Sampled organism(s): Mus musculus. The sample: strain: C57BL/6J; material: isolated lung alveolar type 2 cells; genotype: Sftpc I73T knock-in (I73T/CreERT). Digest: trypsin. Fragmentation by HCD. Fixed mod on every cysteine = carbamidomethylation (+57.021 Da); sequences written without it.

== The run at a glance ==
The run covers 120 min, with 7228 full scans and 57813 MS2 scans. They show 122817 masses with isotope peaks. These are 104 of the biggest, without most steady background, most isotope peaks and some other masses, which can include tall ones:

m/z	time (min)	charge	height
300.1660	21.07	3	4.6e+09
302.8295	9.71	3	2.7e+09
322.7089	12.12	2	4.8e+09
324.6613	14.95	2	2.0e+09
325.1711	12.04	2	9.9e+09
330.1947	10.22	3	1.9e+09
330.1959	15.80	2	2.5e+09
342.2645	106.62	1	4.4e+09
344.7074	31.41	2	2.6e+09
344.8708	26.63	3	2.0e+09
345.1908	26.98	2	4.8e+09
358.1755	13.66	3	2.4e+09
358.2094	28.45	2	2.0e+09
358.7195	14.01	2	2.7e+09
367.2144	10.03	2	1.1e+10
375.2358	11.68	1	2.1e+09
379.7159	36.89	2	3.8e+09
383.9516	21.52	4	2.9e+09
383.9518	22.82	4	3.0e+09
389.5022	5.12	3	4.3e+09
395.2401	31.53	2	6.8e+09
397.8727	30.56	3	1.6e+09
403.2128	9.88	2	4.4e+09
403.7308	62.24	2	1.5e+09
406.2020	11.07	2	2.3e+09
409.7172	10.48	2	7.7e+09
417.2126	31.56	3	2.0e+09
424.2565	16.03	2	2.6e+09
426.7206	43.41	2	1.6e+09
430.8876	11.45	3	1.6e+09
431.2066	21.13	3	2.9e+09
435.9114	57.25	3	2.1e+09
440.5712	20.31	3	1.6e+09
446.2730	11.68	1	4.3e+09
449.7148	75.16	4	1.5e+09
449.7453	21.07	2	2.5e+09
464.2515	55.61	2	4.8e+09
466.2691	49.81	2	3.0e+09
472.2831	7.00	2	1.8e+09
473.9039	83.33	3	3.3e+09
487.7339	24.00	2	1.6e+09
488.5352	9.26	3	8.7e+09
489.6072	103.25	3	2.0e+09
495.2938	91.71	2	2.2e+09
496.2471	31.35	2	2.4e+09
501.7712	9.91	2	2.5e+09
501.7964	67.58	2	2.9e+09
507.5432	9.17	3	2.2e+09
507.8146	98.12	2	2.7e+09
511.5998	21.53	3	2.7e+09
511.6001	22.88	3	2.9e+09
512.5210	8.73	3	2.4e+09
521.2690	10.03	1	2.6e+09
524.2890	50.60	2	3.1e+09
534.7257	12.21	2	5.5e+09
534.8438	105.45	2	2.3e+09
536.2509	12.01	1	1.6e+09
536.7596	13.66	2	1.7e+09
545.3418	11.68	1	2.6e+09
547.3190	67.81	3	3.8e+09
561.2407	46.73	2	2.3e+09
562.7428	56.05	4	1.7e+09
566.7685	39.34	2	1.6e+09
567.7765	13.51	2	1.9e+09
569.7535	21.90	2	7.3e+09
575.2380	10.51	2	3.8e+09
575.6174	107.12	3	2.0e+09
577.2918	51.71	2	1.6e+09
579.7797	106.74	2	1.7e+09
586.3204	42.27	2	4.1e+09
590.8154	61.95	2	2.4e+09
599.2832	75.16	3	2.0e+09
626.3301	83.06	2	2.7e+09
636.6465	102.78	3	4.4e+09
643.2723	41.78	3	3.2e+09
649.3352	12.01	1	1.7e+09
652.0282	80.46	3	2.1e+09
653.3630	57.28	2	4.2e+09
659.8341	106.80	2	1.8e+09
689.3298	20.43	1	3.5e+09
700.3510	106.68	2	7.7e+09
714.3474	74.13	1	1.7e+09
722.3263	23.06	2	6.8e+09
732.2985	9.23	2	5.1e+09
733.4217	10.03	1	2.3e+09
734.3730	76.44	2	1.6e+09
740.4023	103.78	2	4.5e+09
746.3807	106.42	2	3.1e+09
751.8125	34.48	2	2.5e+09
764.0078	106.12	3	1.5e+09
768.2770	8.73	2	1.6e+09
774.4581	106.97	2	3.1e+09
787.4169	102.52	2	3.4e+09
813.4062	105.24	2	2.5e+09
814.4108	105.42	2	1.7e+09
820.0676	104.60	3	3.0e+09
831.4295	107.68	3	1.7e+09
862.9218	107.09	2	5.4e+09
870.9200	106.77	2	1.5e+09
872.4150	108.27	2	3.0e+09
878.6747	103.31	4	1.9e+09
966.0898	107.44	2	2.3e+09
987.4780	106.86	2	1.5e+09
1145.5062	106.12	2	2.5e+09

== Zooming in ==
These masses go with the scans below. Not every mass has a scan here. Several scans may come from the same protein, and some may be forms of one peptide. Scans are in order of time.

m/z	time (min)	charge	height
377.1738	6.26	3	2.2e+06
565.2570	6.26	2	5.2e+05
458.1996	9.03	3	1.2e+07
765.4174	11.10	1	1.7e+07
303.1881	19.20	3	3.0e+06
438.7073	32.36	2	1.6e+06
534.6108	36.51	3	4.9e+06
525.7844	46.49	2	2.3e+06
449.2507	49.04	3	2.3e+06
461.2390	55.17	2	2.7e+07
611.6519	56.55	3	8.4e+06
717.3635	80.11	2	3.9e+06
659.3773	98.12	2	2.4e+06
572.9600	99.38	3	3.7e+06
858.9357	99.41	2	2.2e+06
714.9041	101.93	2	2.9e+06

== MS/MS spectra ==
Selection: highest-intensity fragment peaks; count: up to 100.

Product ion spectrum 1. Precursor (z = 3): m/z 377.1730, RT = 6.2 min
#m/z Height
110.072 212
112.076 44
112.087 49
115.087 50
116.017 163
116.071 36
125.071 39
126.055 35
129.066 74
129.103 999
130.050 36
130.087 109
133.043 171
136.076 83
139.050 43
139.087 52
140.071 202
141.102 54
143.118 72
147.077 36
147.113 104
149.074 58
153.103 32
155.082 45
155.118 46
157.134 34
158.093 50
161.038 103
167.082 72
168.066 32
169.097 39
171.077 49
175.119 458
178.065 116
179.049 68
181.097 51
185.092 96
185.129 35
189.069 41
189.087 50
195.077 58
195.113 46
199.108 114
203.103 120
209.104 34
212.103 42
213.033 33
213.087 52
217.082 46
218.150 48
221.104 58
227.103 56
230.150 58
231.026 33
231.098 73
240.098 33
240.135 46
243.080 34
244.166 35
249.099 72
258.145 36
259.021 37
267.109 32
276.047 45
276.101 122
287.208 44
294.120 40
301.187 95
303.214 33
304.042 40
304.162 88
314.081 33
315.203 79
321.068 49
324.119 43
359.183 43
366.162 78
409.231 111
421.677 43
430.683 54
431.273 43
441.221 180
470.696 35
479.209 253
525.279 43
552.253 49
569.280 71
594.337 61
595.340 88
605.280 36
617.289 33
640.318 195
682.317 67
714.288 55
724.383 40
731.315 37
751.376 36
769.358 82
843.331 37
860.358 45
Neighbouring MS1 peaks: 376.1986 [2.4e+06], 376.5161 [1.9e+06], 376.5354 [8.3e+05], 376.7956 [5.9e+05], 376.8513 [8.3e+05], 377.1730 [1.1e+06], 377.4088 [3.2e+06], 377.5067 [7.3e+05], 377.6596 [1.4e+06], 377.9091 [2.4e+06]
Explained peaks:
m/z 175.12: y1
m/z 110.07: imm(H)
m/z 640.32: y5
m/z 441.22: y3
m/z 304.16: y2
m/z 769.36: y6
m/z 569.28: y4
m/z 158.09: y1-NH3
m/z 552.25: y4-NH3
m/z 112.09: imm(R-NH3)
m/z 243.08: b2-NH3
Call: MQTEAQHER
Confidence in the match: 99%
From: Serine/threonine-protein kinase TAO3 (Taok3, Q8BYC6)

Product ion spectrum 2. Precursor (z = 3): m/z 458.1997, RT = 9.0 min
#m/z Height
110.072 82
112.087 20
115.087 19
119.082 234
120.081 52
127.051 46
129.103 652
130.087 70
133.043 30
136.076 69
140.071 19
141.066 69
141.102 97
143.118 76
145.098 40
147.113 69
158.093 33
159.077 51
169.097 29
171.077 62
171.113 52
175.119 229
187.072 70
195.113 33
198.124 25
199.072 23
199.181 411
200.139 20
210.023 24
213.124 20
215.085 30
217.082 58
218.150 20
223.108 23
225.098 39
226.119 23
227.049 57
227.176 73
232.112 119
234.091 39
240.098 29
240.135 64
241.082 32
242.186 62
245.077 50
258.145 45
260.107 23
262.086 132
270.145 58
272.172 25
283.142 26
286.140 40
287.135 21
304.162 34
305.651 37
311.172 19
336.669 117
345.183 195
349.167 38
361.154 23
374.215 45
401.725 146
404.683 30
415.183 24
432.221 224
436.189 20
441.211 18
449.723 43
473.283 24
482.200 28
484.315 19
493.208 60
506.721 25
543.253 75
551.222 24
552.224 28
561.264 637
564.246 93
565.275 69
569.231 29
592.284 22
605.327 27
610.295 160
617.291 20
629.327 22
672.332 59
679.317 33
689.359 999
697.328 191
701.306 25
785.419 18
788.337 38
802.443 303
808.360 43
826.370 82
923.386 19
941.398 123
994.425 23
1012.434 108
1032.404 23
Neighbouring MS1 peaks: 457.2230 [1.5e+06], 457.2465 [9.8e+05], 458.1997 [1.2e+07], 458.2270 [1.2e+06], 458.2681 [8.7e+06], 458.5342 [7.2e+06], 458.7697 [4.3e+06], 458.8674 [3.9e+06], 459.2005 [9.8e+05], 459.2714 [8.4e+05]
Explained peaks: -
Call: no reliable match

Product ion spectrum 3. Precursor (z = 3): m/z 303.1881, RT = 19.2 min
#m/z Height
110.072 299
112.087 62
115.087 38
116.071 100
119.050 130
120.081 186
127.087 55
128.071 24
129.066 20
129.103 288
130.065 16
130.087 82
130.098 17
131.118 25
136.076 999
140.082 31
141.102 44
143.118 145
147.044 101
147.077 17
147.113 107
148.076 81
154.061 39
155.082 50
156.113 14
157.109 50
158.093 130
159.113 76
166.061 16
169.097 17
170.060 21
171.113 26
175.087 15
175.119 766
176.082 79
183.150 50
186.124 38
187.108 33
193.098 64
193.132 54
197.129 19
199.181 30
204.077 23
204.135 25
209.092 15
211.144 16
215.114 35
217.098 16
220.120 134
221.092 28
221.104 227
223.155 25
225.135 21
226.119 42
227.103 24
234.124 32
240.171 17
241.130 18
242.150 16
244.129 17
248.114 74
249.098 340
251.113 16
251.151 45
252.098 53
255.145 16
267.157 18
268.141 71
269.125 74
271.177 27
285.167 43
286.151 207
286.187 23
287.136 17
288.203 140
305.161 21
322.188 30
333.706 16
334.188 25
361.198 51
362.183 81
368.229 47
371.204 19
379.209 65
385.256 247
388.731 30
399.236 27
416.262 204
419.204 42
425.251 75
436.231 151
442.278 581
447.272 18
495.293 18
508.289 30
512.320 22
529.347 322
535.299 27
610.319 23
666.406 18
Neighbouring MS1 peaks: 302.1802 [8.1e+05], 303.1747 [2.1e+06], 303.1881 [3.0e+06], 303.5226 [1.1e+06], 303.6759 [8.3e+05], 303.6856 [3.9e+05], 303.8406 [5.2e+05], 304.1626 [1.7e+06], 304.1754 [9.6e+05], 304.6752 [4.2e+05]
Explained peaks:
m/z 175.12: y1
m/z 529.35: y4
m/z 110.07: imm(H)
m/z 286.15: y2-NH3
m/z 416.26: y3
m/z 158.09: y1-NH3
m/z 362.18: b3-NH3
m/z 379.21: b3
m/z 112.09: imm(R-NH3)
m/z 361.20: b3-H2O
m/z 157.11: y1-H2O
m/z 285.17: y2-H2O
m/z 399.24: y3-NH3
m/z 512.32: y4-NH3
m/z 666.41: y5
m/z 333.71: y5 2+
m/z 242.15: b2
Call: LQHLIQR
Confidence in the match: 90%
From: Centrosomal protein of 135 kDa (Cep135, Q6P5D4)

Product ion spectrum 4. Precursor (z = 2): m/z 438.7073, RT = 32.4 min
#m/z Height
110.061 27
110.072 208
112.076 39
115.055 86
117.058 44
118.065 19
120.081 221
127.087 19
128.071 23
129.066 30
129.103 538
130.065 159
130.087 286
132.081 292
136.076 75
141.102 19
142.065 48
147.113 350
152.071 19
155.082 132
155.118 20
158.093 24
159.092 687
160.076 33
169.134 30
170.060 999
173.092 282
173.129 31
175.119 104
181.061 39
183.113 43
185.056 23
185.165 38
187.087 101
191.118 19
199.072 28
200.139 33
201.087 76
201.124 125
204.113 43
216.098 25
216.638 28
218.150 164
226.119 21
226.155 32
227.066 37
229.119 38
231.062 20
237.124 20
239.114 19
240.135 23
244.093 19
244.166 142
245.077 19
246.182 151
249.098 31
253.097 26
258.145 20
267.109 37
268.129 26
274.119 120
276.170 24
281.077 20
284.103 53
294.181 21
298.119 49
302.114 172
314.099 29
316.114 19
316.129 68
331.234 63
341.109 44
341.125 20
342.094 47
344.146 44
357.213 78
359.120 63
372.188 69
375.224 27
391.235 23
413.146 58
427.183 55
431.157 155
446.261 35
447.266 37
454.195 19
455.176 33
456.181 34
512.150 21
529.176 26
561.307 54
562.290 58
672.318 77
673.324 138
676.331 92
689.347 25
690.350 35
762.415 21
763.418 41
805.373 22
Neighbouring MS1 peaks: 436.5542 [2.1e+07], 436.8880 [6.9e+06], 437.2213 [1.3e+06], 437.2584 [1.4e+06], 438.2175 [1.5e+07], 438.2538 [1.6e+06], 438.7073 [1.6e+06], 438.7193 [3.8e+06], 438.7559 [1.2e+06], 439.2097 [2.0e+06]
Explained peaks:
m/z 159.09: imm(W)
m/z 129.10: y1-H2O
m/z 147.11: y1
m/z 130.09: y1-NH3
m/z 173.09: a2
m/z 431.16: internal EDW
m/z 246.18: y2
m/z 676.33: y5
m/z 357.21: y3-H2O
m/z 201.09: b2
m/z 413.15: internal EDW-H2O
m/z 561.31: y4
m/z 375.22: y3
m/z 805.37: y6
m/z 316.11: b3
Call: AEDWEVK
Confidence in the match: 90%
From: Centrosomal protein of 135 kDa (Cep135, Q6P5D4)

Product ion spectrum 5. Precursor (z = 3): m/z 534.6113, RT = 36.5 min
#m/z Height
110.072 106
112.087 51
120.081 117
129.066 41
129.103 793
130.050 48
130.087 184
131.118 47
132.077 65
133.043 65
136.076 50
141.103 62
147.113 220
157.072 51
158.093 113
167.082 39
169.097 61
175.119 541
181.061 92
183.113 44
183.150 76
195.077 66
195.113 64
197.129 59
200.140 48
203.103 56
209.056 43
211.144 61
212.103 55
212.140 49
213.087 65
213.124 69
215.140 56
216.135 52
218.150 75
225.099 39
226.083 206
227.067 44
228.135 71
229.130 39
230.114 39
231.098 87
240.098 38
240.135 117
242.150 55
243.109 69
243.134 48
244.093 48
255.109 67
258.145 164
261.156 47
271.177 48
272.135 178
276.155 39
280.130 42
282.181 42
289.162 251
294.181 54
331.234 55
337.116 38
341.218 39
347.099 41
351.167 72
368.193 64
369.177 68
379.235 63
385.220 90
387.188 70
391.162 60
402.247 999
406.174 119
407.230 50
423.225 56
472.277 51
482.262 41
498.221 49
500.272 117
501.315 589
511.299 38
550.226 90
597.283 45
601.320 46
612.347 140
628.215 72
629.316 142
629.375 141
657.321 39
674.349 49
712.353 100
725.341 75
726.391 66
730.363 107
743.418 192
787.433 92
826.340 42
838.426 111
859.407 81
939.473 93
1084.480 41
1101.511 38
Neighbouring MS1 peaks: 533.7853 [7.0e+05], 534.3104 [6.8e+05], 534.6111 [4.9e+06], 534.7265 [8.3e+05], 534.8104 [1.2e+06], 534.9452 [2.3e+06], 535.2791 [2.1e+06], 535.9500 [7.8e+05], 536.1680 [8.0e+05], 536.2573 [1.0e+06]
Explained peaks:
m/z 402.25: y3
m/z 501.32: y4
m/z 175.12: y1
m/z 289.16: y2
m/z 226.08: internal EN-H2O
m/z 743.42: y6
m/z 272.14: y2-NH3
m/z 258.15: b2
m/z 629.32: b5
m/z 629.38: y5
m/z 612.35: y5-NH3
m/z 240.14: b2-H2O
m/z 500.27: b4
m/z 158.09: y1-NH3
m/z 730.36: b6
m/z 712.35: b6-H2O
m/z 385.22: y3-NH3
m/z 231.10: internal ET
m/z 859.41: b7
m/z 228.14: internal QV
m/z 387.19: b3
m/z 243.11: internal NQ
m/z 369.18: b3-H2O
m/z 726.39: y6-NH3
m/z 213.09: internal ET-H2O
m/z 215.14: internal EL-CO
m/z 203.10: internal ET-CO
m/z 112.09: imm(R-NH3)
m/z 472.28: a4
m/z 243.13: internal EL
m/z 200.14: internal QV-CO
m/z 244.09: internal EN
m/z 601.32: a5
m/z 1084.48: b9-NH3
m/z 482.26: b4-H2O
m/z 341.22: internal QVL
m/z 1101.51: b9
Call: KEELETENQVLNR
Confidence in the match: 99%
From: Centrosomal protein of 83 kDa (Cep83, Q9D5R3)

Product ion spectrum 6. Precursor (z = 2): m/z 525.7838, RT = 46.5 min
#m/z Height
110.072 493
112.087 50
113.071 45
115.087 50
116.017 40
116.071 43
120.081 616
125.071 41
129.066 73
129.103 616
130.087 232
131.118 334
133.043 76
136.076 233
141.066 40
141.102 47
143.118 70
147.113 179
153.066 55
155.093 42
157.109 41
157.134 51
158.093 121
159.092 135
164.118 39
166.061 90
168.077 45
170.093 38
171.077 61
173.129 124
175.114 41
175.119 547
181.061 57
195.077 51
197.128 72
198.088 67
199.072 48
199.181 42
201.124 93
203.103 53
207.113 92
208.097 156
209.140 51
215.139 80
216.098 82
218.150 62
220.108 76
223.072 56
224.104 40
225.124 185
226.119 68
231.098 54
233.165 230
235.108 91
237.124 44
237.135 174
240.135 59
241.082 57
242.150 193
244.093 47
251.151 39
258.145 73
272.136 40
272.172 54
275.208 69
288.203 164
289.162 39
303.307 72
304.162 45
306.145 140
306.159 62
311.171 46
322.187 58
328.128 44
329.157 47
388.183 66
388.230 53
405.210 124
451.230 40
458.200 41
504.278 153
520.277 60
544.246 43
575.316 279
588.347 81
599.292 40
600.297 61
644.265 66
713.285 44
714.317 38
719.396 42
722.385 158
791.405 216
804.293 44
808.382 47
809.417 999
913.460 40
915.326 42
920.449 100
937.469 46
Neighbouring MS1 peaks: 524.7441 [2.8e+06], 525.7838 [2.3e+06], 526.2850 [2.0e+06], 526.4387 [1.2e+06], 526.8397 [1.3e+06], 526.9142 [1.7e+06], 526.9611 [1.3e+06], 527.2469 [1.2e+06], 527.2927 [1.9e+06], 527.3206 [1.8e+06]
Explained peaks:
m/z 809.42: y7
m/z 120.08: imm(F)
m/z 175.12: y1
m/z 575.32: y5
m/z 791.41: y7-H2O
m/z 242.15: b2
m/z 225.12: b2-NH3
m/z 722.39: y6
m/z 504.28: y4
m/z 306.15: internal SFA
m/z 405.21: y3
m/z 158.09: y1-NH3
m/z 920.45: y8-NH3
m/z 388.18: y3-NH3
m/z 112.09: imm(R-NH3)
m/z 937.47: y8
m/z 311.17: b3-H2O
m/z 304.16: y2
m/z 157.11: y1-H2O
Call: LQSFAVTER
Confidence in the match: 99%
From: Centrosomal protein of 135 kDa (Cep135, Q6P5D4)

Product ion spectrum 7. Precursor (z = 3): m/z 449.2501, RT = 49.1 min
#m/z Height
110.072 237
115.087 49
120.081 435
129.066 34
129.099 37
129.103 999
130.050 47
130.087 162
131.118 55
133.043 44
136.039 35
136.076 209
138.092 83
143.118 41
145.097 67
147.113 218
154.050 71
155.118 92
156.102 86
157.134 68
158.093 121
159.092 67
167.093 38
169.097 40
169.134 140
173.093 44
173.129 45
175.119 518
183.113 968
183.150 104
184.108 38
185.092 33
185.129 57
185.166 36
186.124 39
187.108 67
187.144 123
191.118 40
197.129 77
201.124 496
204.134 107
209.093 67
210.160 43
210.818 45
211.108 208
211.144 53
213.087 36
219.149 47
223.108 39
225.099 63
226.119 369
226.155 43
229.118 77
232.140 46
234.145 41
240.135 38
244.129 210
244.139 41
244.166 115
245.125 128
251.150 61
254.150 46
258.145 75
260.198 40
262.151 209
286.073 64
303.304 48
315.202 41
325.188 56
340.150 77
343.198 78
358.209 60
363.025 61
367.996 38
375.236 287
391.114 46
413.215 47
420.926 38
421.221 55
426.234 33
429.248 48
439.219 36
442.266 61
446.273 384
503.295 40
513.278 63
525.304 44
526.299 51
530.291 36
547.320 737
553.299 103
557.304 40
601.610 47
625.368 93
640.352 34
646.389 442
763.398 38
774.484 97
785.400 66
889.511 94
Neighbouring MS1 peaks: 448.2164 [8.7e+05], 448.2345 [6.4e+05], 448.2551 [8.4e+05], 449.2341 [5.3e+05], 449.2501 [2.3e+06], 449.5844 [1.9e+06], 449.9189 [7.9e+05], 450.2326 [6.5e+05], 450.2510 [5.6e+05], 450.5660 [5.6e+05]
Explained peaks:
m/z 547.32: y5
m/z 175.12: y1
m/z 201.12: a2
m/z 646.39: y6
m/z 446.27: y4
m/z 375.24: y3
m/z 262.15: y2
m/z 211.11: b2-H2O
m/z 245.13: y2-NH3
m/z 158.09: y1-NH3
m/z 774.48: y7
m/z 889.51: y8
m/z 343.20: internal VDK
m/z 340.15: b3-H2O
m/z 229.12: b2
m/z 442.27: internal VDKV
m/z 358.21: y3-NH3
m/z 429.25: y4-NH3
m/z 244.14: y2-H2O
m/z 439.22: b4-H2O
m/z 530.29: y5-NH3
Call: EVEVDKVTALSR
Confidence in the match: 99%
From: Guanine nucleotide-binding protein subunit alpha-14 (Gna14, P30677)

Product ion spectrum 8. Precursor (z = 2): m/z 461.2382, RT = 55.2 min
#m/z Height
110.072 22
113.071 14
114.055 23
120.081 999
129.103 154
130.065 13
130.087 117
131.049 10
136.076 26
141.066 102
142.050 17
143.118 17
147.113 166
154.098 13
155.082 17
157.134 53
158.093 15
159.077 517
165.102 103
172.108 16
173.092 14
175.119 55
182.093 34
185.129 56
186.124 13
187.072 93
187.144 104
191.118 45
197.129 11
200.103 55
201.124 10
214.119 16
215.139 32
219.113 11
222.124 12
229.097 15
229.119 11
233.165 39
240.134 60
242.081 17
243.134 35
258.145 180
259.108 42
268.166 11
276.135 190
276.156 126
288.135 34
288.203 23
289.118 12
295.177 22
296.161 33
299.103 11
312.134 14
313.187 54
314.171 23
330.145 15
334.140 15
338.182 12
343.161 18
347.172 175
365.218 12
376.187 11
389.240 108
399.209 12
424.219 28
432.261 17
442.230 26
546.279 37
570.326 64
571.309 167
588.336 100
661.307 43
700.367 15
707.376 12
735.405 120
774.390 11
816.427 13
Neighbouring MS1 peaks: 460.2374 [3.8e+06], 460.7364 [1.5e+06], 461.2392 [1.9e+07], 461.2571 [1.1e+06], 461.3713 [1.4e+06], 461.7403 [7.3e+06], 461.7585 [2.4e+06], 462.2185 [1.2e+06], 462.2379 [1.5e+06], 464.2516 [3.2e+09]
Explained peaks:
m/z 120.08: imm(F)
m/z 159.08: a2
m/z 276.14: internal FQ
m/z 258.15: y2-H2O
m/z 347.17: internal AFQ
m/z 571.31: y5-NH3
m/z 147.11: y1
m/z 129.10: y1-H2O
m/z 276.16: y2
m/z 735.41: y6
m/z 130.09: y1-NH3
m/z 389.24: y3
m/z 588.34: y5
m/z 187.07: b2
m/z 570.33: y5-H2O
m/z 185.13: internal AL
m/z 200.10: internal QA
m/z 313.19: internal QAL
m/z 157.13: internal AL-CO
m/z 191.12: internal AF-CO
m/z 243.13: internal LE
m/z 296.16: internal ALE-H2O
m/z 215.14: internal LE-CO
m/z 442.23: internal QALE
m/z 314.17: internal ALE
m/z 172.11: internal QA-CO
m/z 334.14: b3
m/z 219.11: internal AF
Call: DAFQALEK
Confidence in the match: 98%
From: Twinfilin-1 (Twf1, Q91YR1)

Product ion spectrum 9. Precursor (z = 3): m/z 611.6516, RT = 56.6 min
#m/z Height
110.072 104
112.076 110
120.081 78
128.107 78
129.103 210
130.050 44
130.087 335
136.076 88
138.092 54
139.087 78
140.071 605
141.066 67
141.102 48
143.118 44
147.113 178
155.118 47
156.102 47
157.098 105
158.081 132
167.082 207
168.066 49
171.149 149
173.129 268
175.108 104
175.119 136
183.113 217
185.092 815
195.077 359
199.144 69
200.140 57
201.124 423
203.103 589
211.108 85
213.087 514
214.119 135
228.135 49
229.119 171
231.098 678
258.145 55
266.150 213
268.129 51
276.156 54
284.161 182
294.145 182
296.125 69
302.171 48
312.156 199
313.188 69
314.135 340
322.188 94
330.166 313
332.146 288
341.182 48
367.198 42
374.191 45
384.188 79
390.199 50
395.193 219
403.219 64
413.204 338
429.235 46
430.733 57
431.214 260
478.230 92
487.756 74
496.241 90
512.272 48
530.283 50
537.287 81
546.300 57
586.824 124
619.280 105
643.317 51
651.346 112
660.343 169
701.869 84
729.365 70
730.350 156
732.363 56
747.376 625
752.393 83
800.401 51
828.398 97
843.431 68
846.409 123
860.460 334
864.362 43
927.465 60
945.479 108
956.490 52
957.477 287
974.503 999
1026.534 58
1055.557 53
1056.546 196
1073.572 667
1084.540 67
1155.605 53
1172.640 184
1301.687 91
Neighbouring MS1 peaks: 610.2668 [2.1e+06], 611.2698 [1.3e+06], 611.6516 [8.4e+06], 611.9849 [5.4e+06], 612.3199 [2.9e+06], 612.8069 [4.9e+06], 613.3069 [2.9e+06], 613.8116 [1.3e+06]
Explained peaks:
m/z 974.50: y8
m/z 231.10: b2
m/z 1073.57: y9
m/z 747.38: y6
m/z 203.10: a2
m/z 213.09: b2-H2O
m/z 201.12: internal TV
m/z 314.14: internal TTE-H2O
m/z 413.20: b4-H2O
m/z 130.09: y1-NH3
m/z 860.46: y7
m/z 330.17: b3
m/z 332.15: internal TTE
m/z 957.48: y8-NH3
m/z 173.13: internal TV-CO
m/z 431.21: b4
m/z 183.11: internal TV-H2O
m/z 129.10: y1-H2O
m/z 312.16: b3-H2O
m/z 1056.55: y9-NH3
m/z 1172.64: y10
m/z 147.11: y1
m/z 229.12: internal EV
m/z 660.34: y5
m/z 730.35: y6-NH3
m/z 171.15: internal VV-CO
m/z 214.12: internal VN
m/z 586.82: y10 2+
m/z 651.35: y11 2+
m/z 1301.69: y11
m/z 211.11: internal EV-H2O
m/z 701.87: y12 2+
m/z 752.39: y13 2+
m/z 537.29: y9 2+
m/z 487.76: y8 2+
m/z 729.37: y6-H2O
m/z 313.19: internal VVN
m/z 199.14: internal VV
m/z 843.43: y7-NH3
m/z 403.22: a4
m/z 200.14: internal NL-CO
m/z 546.30: y4
m/z 430.73: y7 2+
m/z 258.15: y2-H2O
m/z 276.16: y2
m/z 1055.56: y9-H2O
m/z 956.49: y8-H2O
m/z 643.32: y5-NH3
m/z 390.20: y3
m/z 228.14: internal NL
m/z 302.17: a3
m/z 429.24: internal TEVV
m/z 374.19: y6 2+
Call: ETVTTEVVNLSNRNEK
Confidence in the match: 99%
From: Centrosomal protein of 135 kDa (Cep135, Q6P5D4)

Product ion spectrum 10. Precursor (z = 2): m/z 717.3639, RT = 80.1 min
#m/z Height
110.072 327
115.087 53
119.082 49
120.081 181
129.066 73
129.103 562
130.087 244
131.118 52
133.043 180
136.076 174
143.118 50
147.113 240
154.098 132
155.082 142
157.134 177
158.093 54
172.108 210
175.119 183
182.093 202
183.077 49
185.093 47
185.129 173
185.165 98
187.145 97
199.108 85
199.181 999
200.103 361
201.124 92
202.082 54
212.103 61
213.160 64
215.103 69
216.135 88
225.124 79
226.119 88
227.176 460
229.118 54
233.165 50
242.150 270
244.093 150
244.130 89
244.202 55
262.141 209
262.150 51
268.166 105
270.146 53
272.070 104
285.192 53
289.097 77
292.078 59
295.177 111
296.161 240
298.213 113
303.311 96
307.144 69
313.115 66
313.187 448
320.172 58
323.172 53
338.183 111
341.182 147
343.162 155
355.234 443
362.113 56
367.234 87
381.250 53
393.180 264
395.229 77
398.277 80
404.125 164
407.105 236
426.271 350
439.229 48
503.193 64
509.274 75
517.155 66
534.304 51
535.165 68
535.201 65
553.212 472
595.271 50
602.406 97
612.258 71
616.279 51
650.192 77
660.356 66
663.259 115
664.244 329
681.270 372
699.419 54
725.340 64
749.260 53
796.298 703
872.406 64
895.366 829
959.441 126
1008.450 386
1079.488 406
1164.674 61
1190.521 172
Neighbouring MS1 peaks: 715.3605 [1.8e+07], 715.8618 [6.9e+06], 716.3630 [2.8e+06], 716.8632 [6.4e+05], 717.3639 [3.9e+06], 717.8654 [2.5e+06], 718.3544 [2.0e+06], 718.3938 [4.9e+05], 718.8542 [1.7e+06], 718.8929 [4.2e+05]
Explained peaks:
m/z 199.18: a2
m/z 895.37: y7
m/z 796.30: y6
m/z 129.10: y1-H2O
m/z 553.21: y4
m/z 227.18: b2
m/z 313.19: internal LQA
m/z 355.23: b3
m/z 1079.49: y9
m/z 1008.45: y8
m/z 681.27: y5
m/z 200.10: internal QA
m/z 426.27: b4
m/z 664.24: y5-NH3
m/z 242.15: internal LQ
m/z 393.18: y3
m/z 130.09: y1-NH3
m/z 147.11: y1
m/z 407.11: internal CMD
m/z 172.11: internal QA-CO
m/z 262.14: y2
m/z 133.04: imm(C(cam))
m/z 157.13: internal AI-CO
m/z 185.13: internal AI
m/z 1190.52: y10-NH3
m/z 404.13: internal DQC
m/z 343.16: internal VDQ
m/z 244.09: internal DQ
m/z 663.26: y5-H2O
m/z 185.17: internal IV-CO
m/z 244.13: y2-H2O
m/z 398.28: a4
m/z 289.10: internal QC
m/z 215.10: internal VD
m/z 535.17: internal DQCM
m/z 535.20: y4-H2O
m/z 503.19: internal VDQC
m/z 213.16: internal IV
m/z 292.08: internal CM
m/z 595.27: y10-H2O 2+
Call: LLQAIVDQCMDK
Confidence in the match: 99%
From: Serine palmitoyltransferase 1 (Sptlc1, O35704)

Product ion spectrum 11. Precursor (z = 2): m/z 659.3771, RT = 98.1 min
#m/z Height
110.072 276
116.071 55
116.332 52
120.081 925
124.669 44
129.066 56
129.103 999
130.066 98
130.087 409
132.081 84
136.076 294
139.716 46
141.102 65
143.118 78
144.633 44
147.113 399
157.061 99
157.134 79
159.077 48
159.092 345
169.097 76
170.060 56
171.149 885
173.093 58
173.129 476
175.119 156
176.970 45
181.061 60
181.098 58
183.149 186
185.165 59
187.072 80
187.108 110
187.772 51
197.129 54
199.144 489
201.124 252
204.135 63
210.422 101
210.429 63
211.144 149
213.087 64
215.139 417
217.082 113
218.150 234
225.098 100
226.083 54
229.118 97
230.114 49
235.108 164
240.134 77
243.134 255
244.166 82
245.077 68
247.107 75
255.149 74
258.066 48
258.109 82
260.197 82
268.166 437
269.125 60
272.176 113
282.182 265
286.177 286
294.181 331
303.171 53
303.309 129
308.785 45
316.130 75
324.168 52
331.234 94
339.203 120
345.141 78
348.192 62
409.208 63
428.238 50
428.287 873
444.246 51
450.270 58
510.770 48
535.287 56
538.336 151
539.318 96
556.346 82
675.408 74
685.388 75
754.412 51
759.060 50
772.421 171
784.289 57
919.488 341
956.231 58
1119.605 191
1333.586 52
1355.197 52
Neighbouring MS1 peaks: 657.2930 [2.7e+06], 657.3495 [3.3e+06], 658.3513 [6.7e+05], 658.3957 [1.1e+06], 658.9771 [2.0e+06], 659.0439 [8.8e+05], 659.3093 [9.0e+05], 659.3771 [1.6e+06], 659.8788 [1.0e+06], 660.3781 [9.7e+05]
Explained peaks:
m/z 129.10: y1-H2O
m/z 120.08: imm(F)
m/z 171.15: a2
m/z 428.29: y4
m/z 199.14: b2
m/z 268.17: b3-H2O
m/z 130.09: y1-NH3
m/z 147.11: y1
m/z 919.49: y8
m/z 286.18: b3
m/z 282.18: internal PLA
m/z 201.12: y2-NH3
m/z 218.15: y2
m/z 1119.61: y10
m/z 183.15: internal PL-CO
m/z 772.42: y7
m/z 235.11: internal FS
m/z 211.14: internal PL
m/z 339.20: internal QPL
m/z 217.08: internal SE
m/z 187.11: internal VS
m/z 539.32: y5-NH3
m/z 331.23: y3
m/z 556.35: y5
m/z 258.11: internal EQ
m/z 345.14: internal SEQ
m/z 169.10: internal VS-H2O
m/z 685.39: y6
m/z 348.19: internal SLF
m/z 754.41: y7-H2O
m/z 230.11: internal EQ-CO
Call: VVSLFSEQPLAK
Confidence in the match: 99%
From: Small ribosomal subunit protein mS33 (Mrps33, Q9D2R8)

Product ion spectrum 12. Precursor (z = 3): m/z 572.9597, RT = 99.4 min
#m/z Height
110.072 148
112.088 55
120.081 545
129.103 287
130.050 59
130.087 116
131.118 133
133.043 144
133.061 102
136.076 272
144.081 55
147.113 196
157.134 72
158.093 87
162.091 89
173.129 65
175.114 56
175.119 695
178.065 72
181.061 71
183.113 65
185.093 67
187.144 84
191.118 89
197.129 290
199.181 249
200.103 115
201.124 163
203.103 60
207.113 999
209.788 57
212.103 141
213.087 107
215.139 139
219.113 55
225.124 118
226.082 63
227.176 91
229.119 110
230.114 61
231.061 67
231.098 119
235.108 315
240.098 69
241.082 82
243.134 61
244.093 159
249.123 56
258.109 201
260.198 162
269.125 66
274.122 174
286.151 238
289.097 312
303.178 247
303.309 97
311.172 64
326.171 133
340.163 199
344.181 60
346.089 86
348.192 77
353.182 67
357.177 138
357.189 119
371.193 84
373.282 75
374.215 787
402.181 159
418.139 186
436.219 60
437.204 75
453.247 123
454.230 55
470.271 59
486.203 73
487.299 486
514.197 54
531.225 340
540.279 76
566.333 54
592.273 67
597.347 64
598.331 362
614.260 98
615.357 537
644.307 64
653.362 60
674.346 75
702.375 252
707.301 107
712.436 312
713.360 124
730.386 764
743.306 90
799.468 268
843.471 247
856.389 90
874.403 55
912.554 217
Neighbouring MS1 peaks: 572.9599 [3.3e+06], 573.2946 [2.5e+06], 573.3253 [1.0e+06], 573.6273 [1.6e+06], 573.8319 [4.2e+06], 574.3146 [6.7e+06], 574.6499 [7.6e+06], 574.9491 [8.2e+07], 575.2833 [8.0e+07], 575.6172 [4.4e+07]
Explained peaks:
m/z 374.22: y3
m/z 730.39: y6
m/z 175.12: y1
m/z 615.36: y5
m/z 487.30: y4
m/z 598.33: y5-NH3
m/z 531.23: b4
m/z 843.47: y7
m/z 303.18: y2
m/z 286.15: y2-NH3
m/z 418.14: internal CQE
m/z 274.12: b2
m/z 402.18: b3
m/z 133.04: imm(C(cam))
m/z 357.18: internal IDQ
m/z 326.17: internal ELT-H2O
m/z 713.36: y6-NH3
m/z 357.19: y3-NH3
m/z 856.39: b7-H2O
m/z 158.09: y1-NH3
m/z 371.19: internal QEL
m/z 353.18: internal QEL-H2O
m/z 644.31: b5
m/z 344.18: internal ELT
m/z 470.27: y4-NH3
m/z 112.09: imm(R-NH3)
m/z 874.40: b7
m/z 514.20: b4-NH3
Call: LCQELTEIDQLAQR
Confidence in the match: 99%
From: Centrosomal protein of 135 kDa (Cep135, Q6P5D4)
Looks chimeric with: SFLSPNQILK/2 at m/z 573.83, with y1 147.11, b2 235.11, y2 260.20, b3 348.19, y3 373.28, y6 712.44, y7 799.47, y8 912.55

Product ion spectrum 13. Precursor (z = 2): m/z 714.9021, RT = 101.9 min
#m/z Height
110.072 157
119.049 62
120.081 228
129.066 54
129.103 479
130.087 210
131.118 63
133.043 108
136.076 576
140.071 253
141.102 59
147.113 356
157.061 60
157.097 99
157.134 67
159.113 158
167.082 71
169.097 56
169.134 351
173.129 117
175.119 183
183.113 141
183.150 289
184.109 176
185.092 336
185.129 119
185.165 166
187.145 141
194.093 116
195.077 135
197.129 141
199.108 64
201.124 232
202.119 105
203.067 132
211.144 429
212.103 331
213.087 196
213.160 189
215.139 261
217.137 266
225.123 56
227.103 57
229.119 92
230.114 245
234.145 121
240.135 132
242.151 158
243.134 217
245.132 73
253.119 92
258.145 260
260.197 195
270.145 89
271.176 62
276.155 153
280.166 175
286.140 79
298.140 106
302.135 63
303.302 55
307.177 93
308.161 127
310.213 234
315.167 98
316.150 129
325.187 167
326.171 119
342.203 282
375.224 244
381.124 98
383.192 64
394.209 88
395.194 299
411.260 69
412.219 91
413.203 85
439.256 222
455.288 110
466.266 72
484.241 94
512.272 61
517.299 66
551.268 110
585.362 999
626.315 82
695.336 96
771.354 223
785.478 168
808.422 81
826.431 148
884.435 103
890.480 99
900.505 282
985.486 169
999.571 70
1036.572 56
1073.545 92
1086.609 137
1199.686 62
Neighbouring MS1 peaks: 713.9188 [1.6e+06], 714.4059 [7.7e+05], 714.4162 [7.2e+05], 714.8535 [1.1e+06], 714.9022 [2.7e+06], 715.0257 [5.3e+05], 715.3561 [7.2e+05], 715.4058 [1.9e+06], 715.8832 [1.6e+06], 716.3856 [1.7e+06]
Explained peaks:
m/z 585.36: y5
m/z 129.10: y1-H2O
m/z 147.11: y1
m/z 212.10: b2-H2O
m/z 342.20: internal LVE
m/z 900.51: y8
m/z 258.15: y2-H2O
m/z 230.11: b2
m/z 375.22: y3
m/z 310.21: internal PLV
m/z 439.26: internal PLVE
m/z 130.09: y1-NH3
m/z 213.09: b2-NH3
m/z 785.48: y7
m/z 325.19: b3-H2O
m/z 276.16: y2
m/z 826.43: b8-H2O
m/z 1086.61: y10
m/z 316.15: internal DSL
m/z 326.17: b3-NH3
m/z 298.14: internal DSL-H2O
m/z 202.12: a2
m/z 412.22: b4-H2O
m/z 413.20: b4-NH3
m/z 626.32: b6-H2O
m/z 999.57: y9
m/z 411.26: internal SLPL
m/z 302.14: internal SVD
m/z 1199.69: y11
m/z 512.27: b5-NH3
m/z 1036.57: b10-H2O
Call: QTLSVDSLPLVEK
Confidence in the match: 99%
From: Centrosomal protein of 135 kDa (Cep135, Q6P5D4)

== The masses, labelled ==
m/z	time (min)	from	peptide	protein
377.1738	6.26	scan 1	MQTEAQHER	Taok3
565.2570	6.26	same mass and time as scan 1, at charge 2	MQTEAQHER	Taok3
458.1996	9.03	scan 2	no label	-
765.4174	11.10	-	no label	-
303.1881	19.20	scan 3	LQHLIQR	Cep135
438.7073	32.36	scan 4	AEDWEVK	Cep135
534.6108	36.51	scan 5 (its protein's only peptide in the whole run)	KEELETENQVLNR	Cep83 (rests on one peptide)
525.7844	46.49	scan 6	LQSFAVTER	Cep135
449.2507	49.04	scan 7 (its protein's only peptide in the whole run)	EVEVDKVTALSR	Gna14 (rests on one peptide)
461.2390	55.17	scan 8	DAFQALEK	Twf1
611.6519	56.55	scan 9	ETVTTEVVNLSNRNEK	Cep135
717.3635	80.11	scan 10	LLQAIVDQCMDK	Sptlc1
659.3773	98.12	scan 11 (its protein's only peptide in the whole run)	VVSLFSEQPLAK	Mrps33 (rests on one peptide)
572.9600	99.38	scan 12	LCQELTEIDQLAQR	Cep135
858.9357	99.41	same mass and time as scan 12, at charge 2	LCQELTEIDQLAQR	Cep135
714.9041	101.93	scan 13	QTLSVDSLPLVEK	Cep135

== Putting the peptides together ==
- Scans 3, 4, 6, 9, 12 and 13: 6 peptides of Centrosomal protein of 135 kDa (Cep135, Q6P5D4). These scans cover residues 23-35, 299-328, 410-418, 464-470 and 890-896 of its 1140 residues.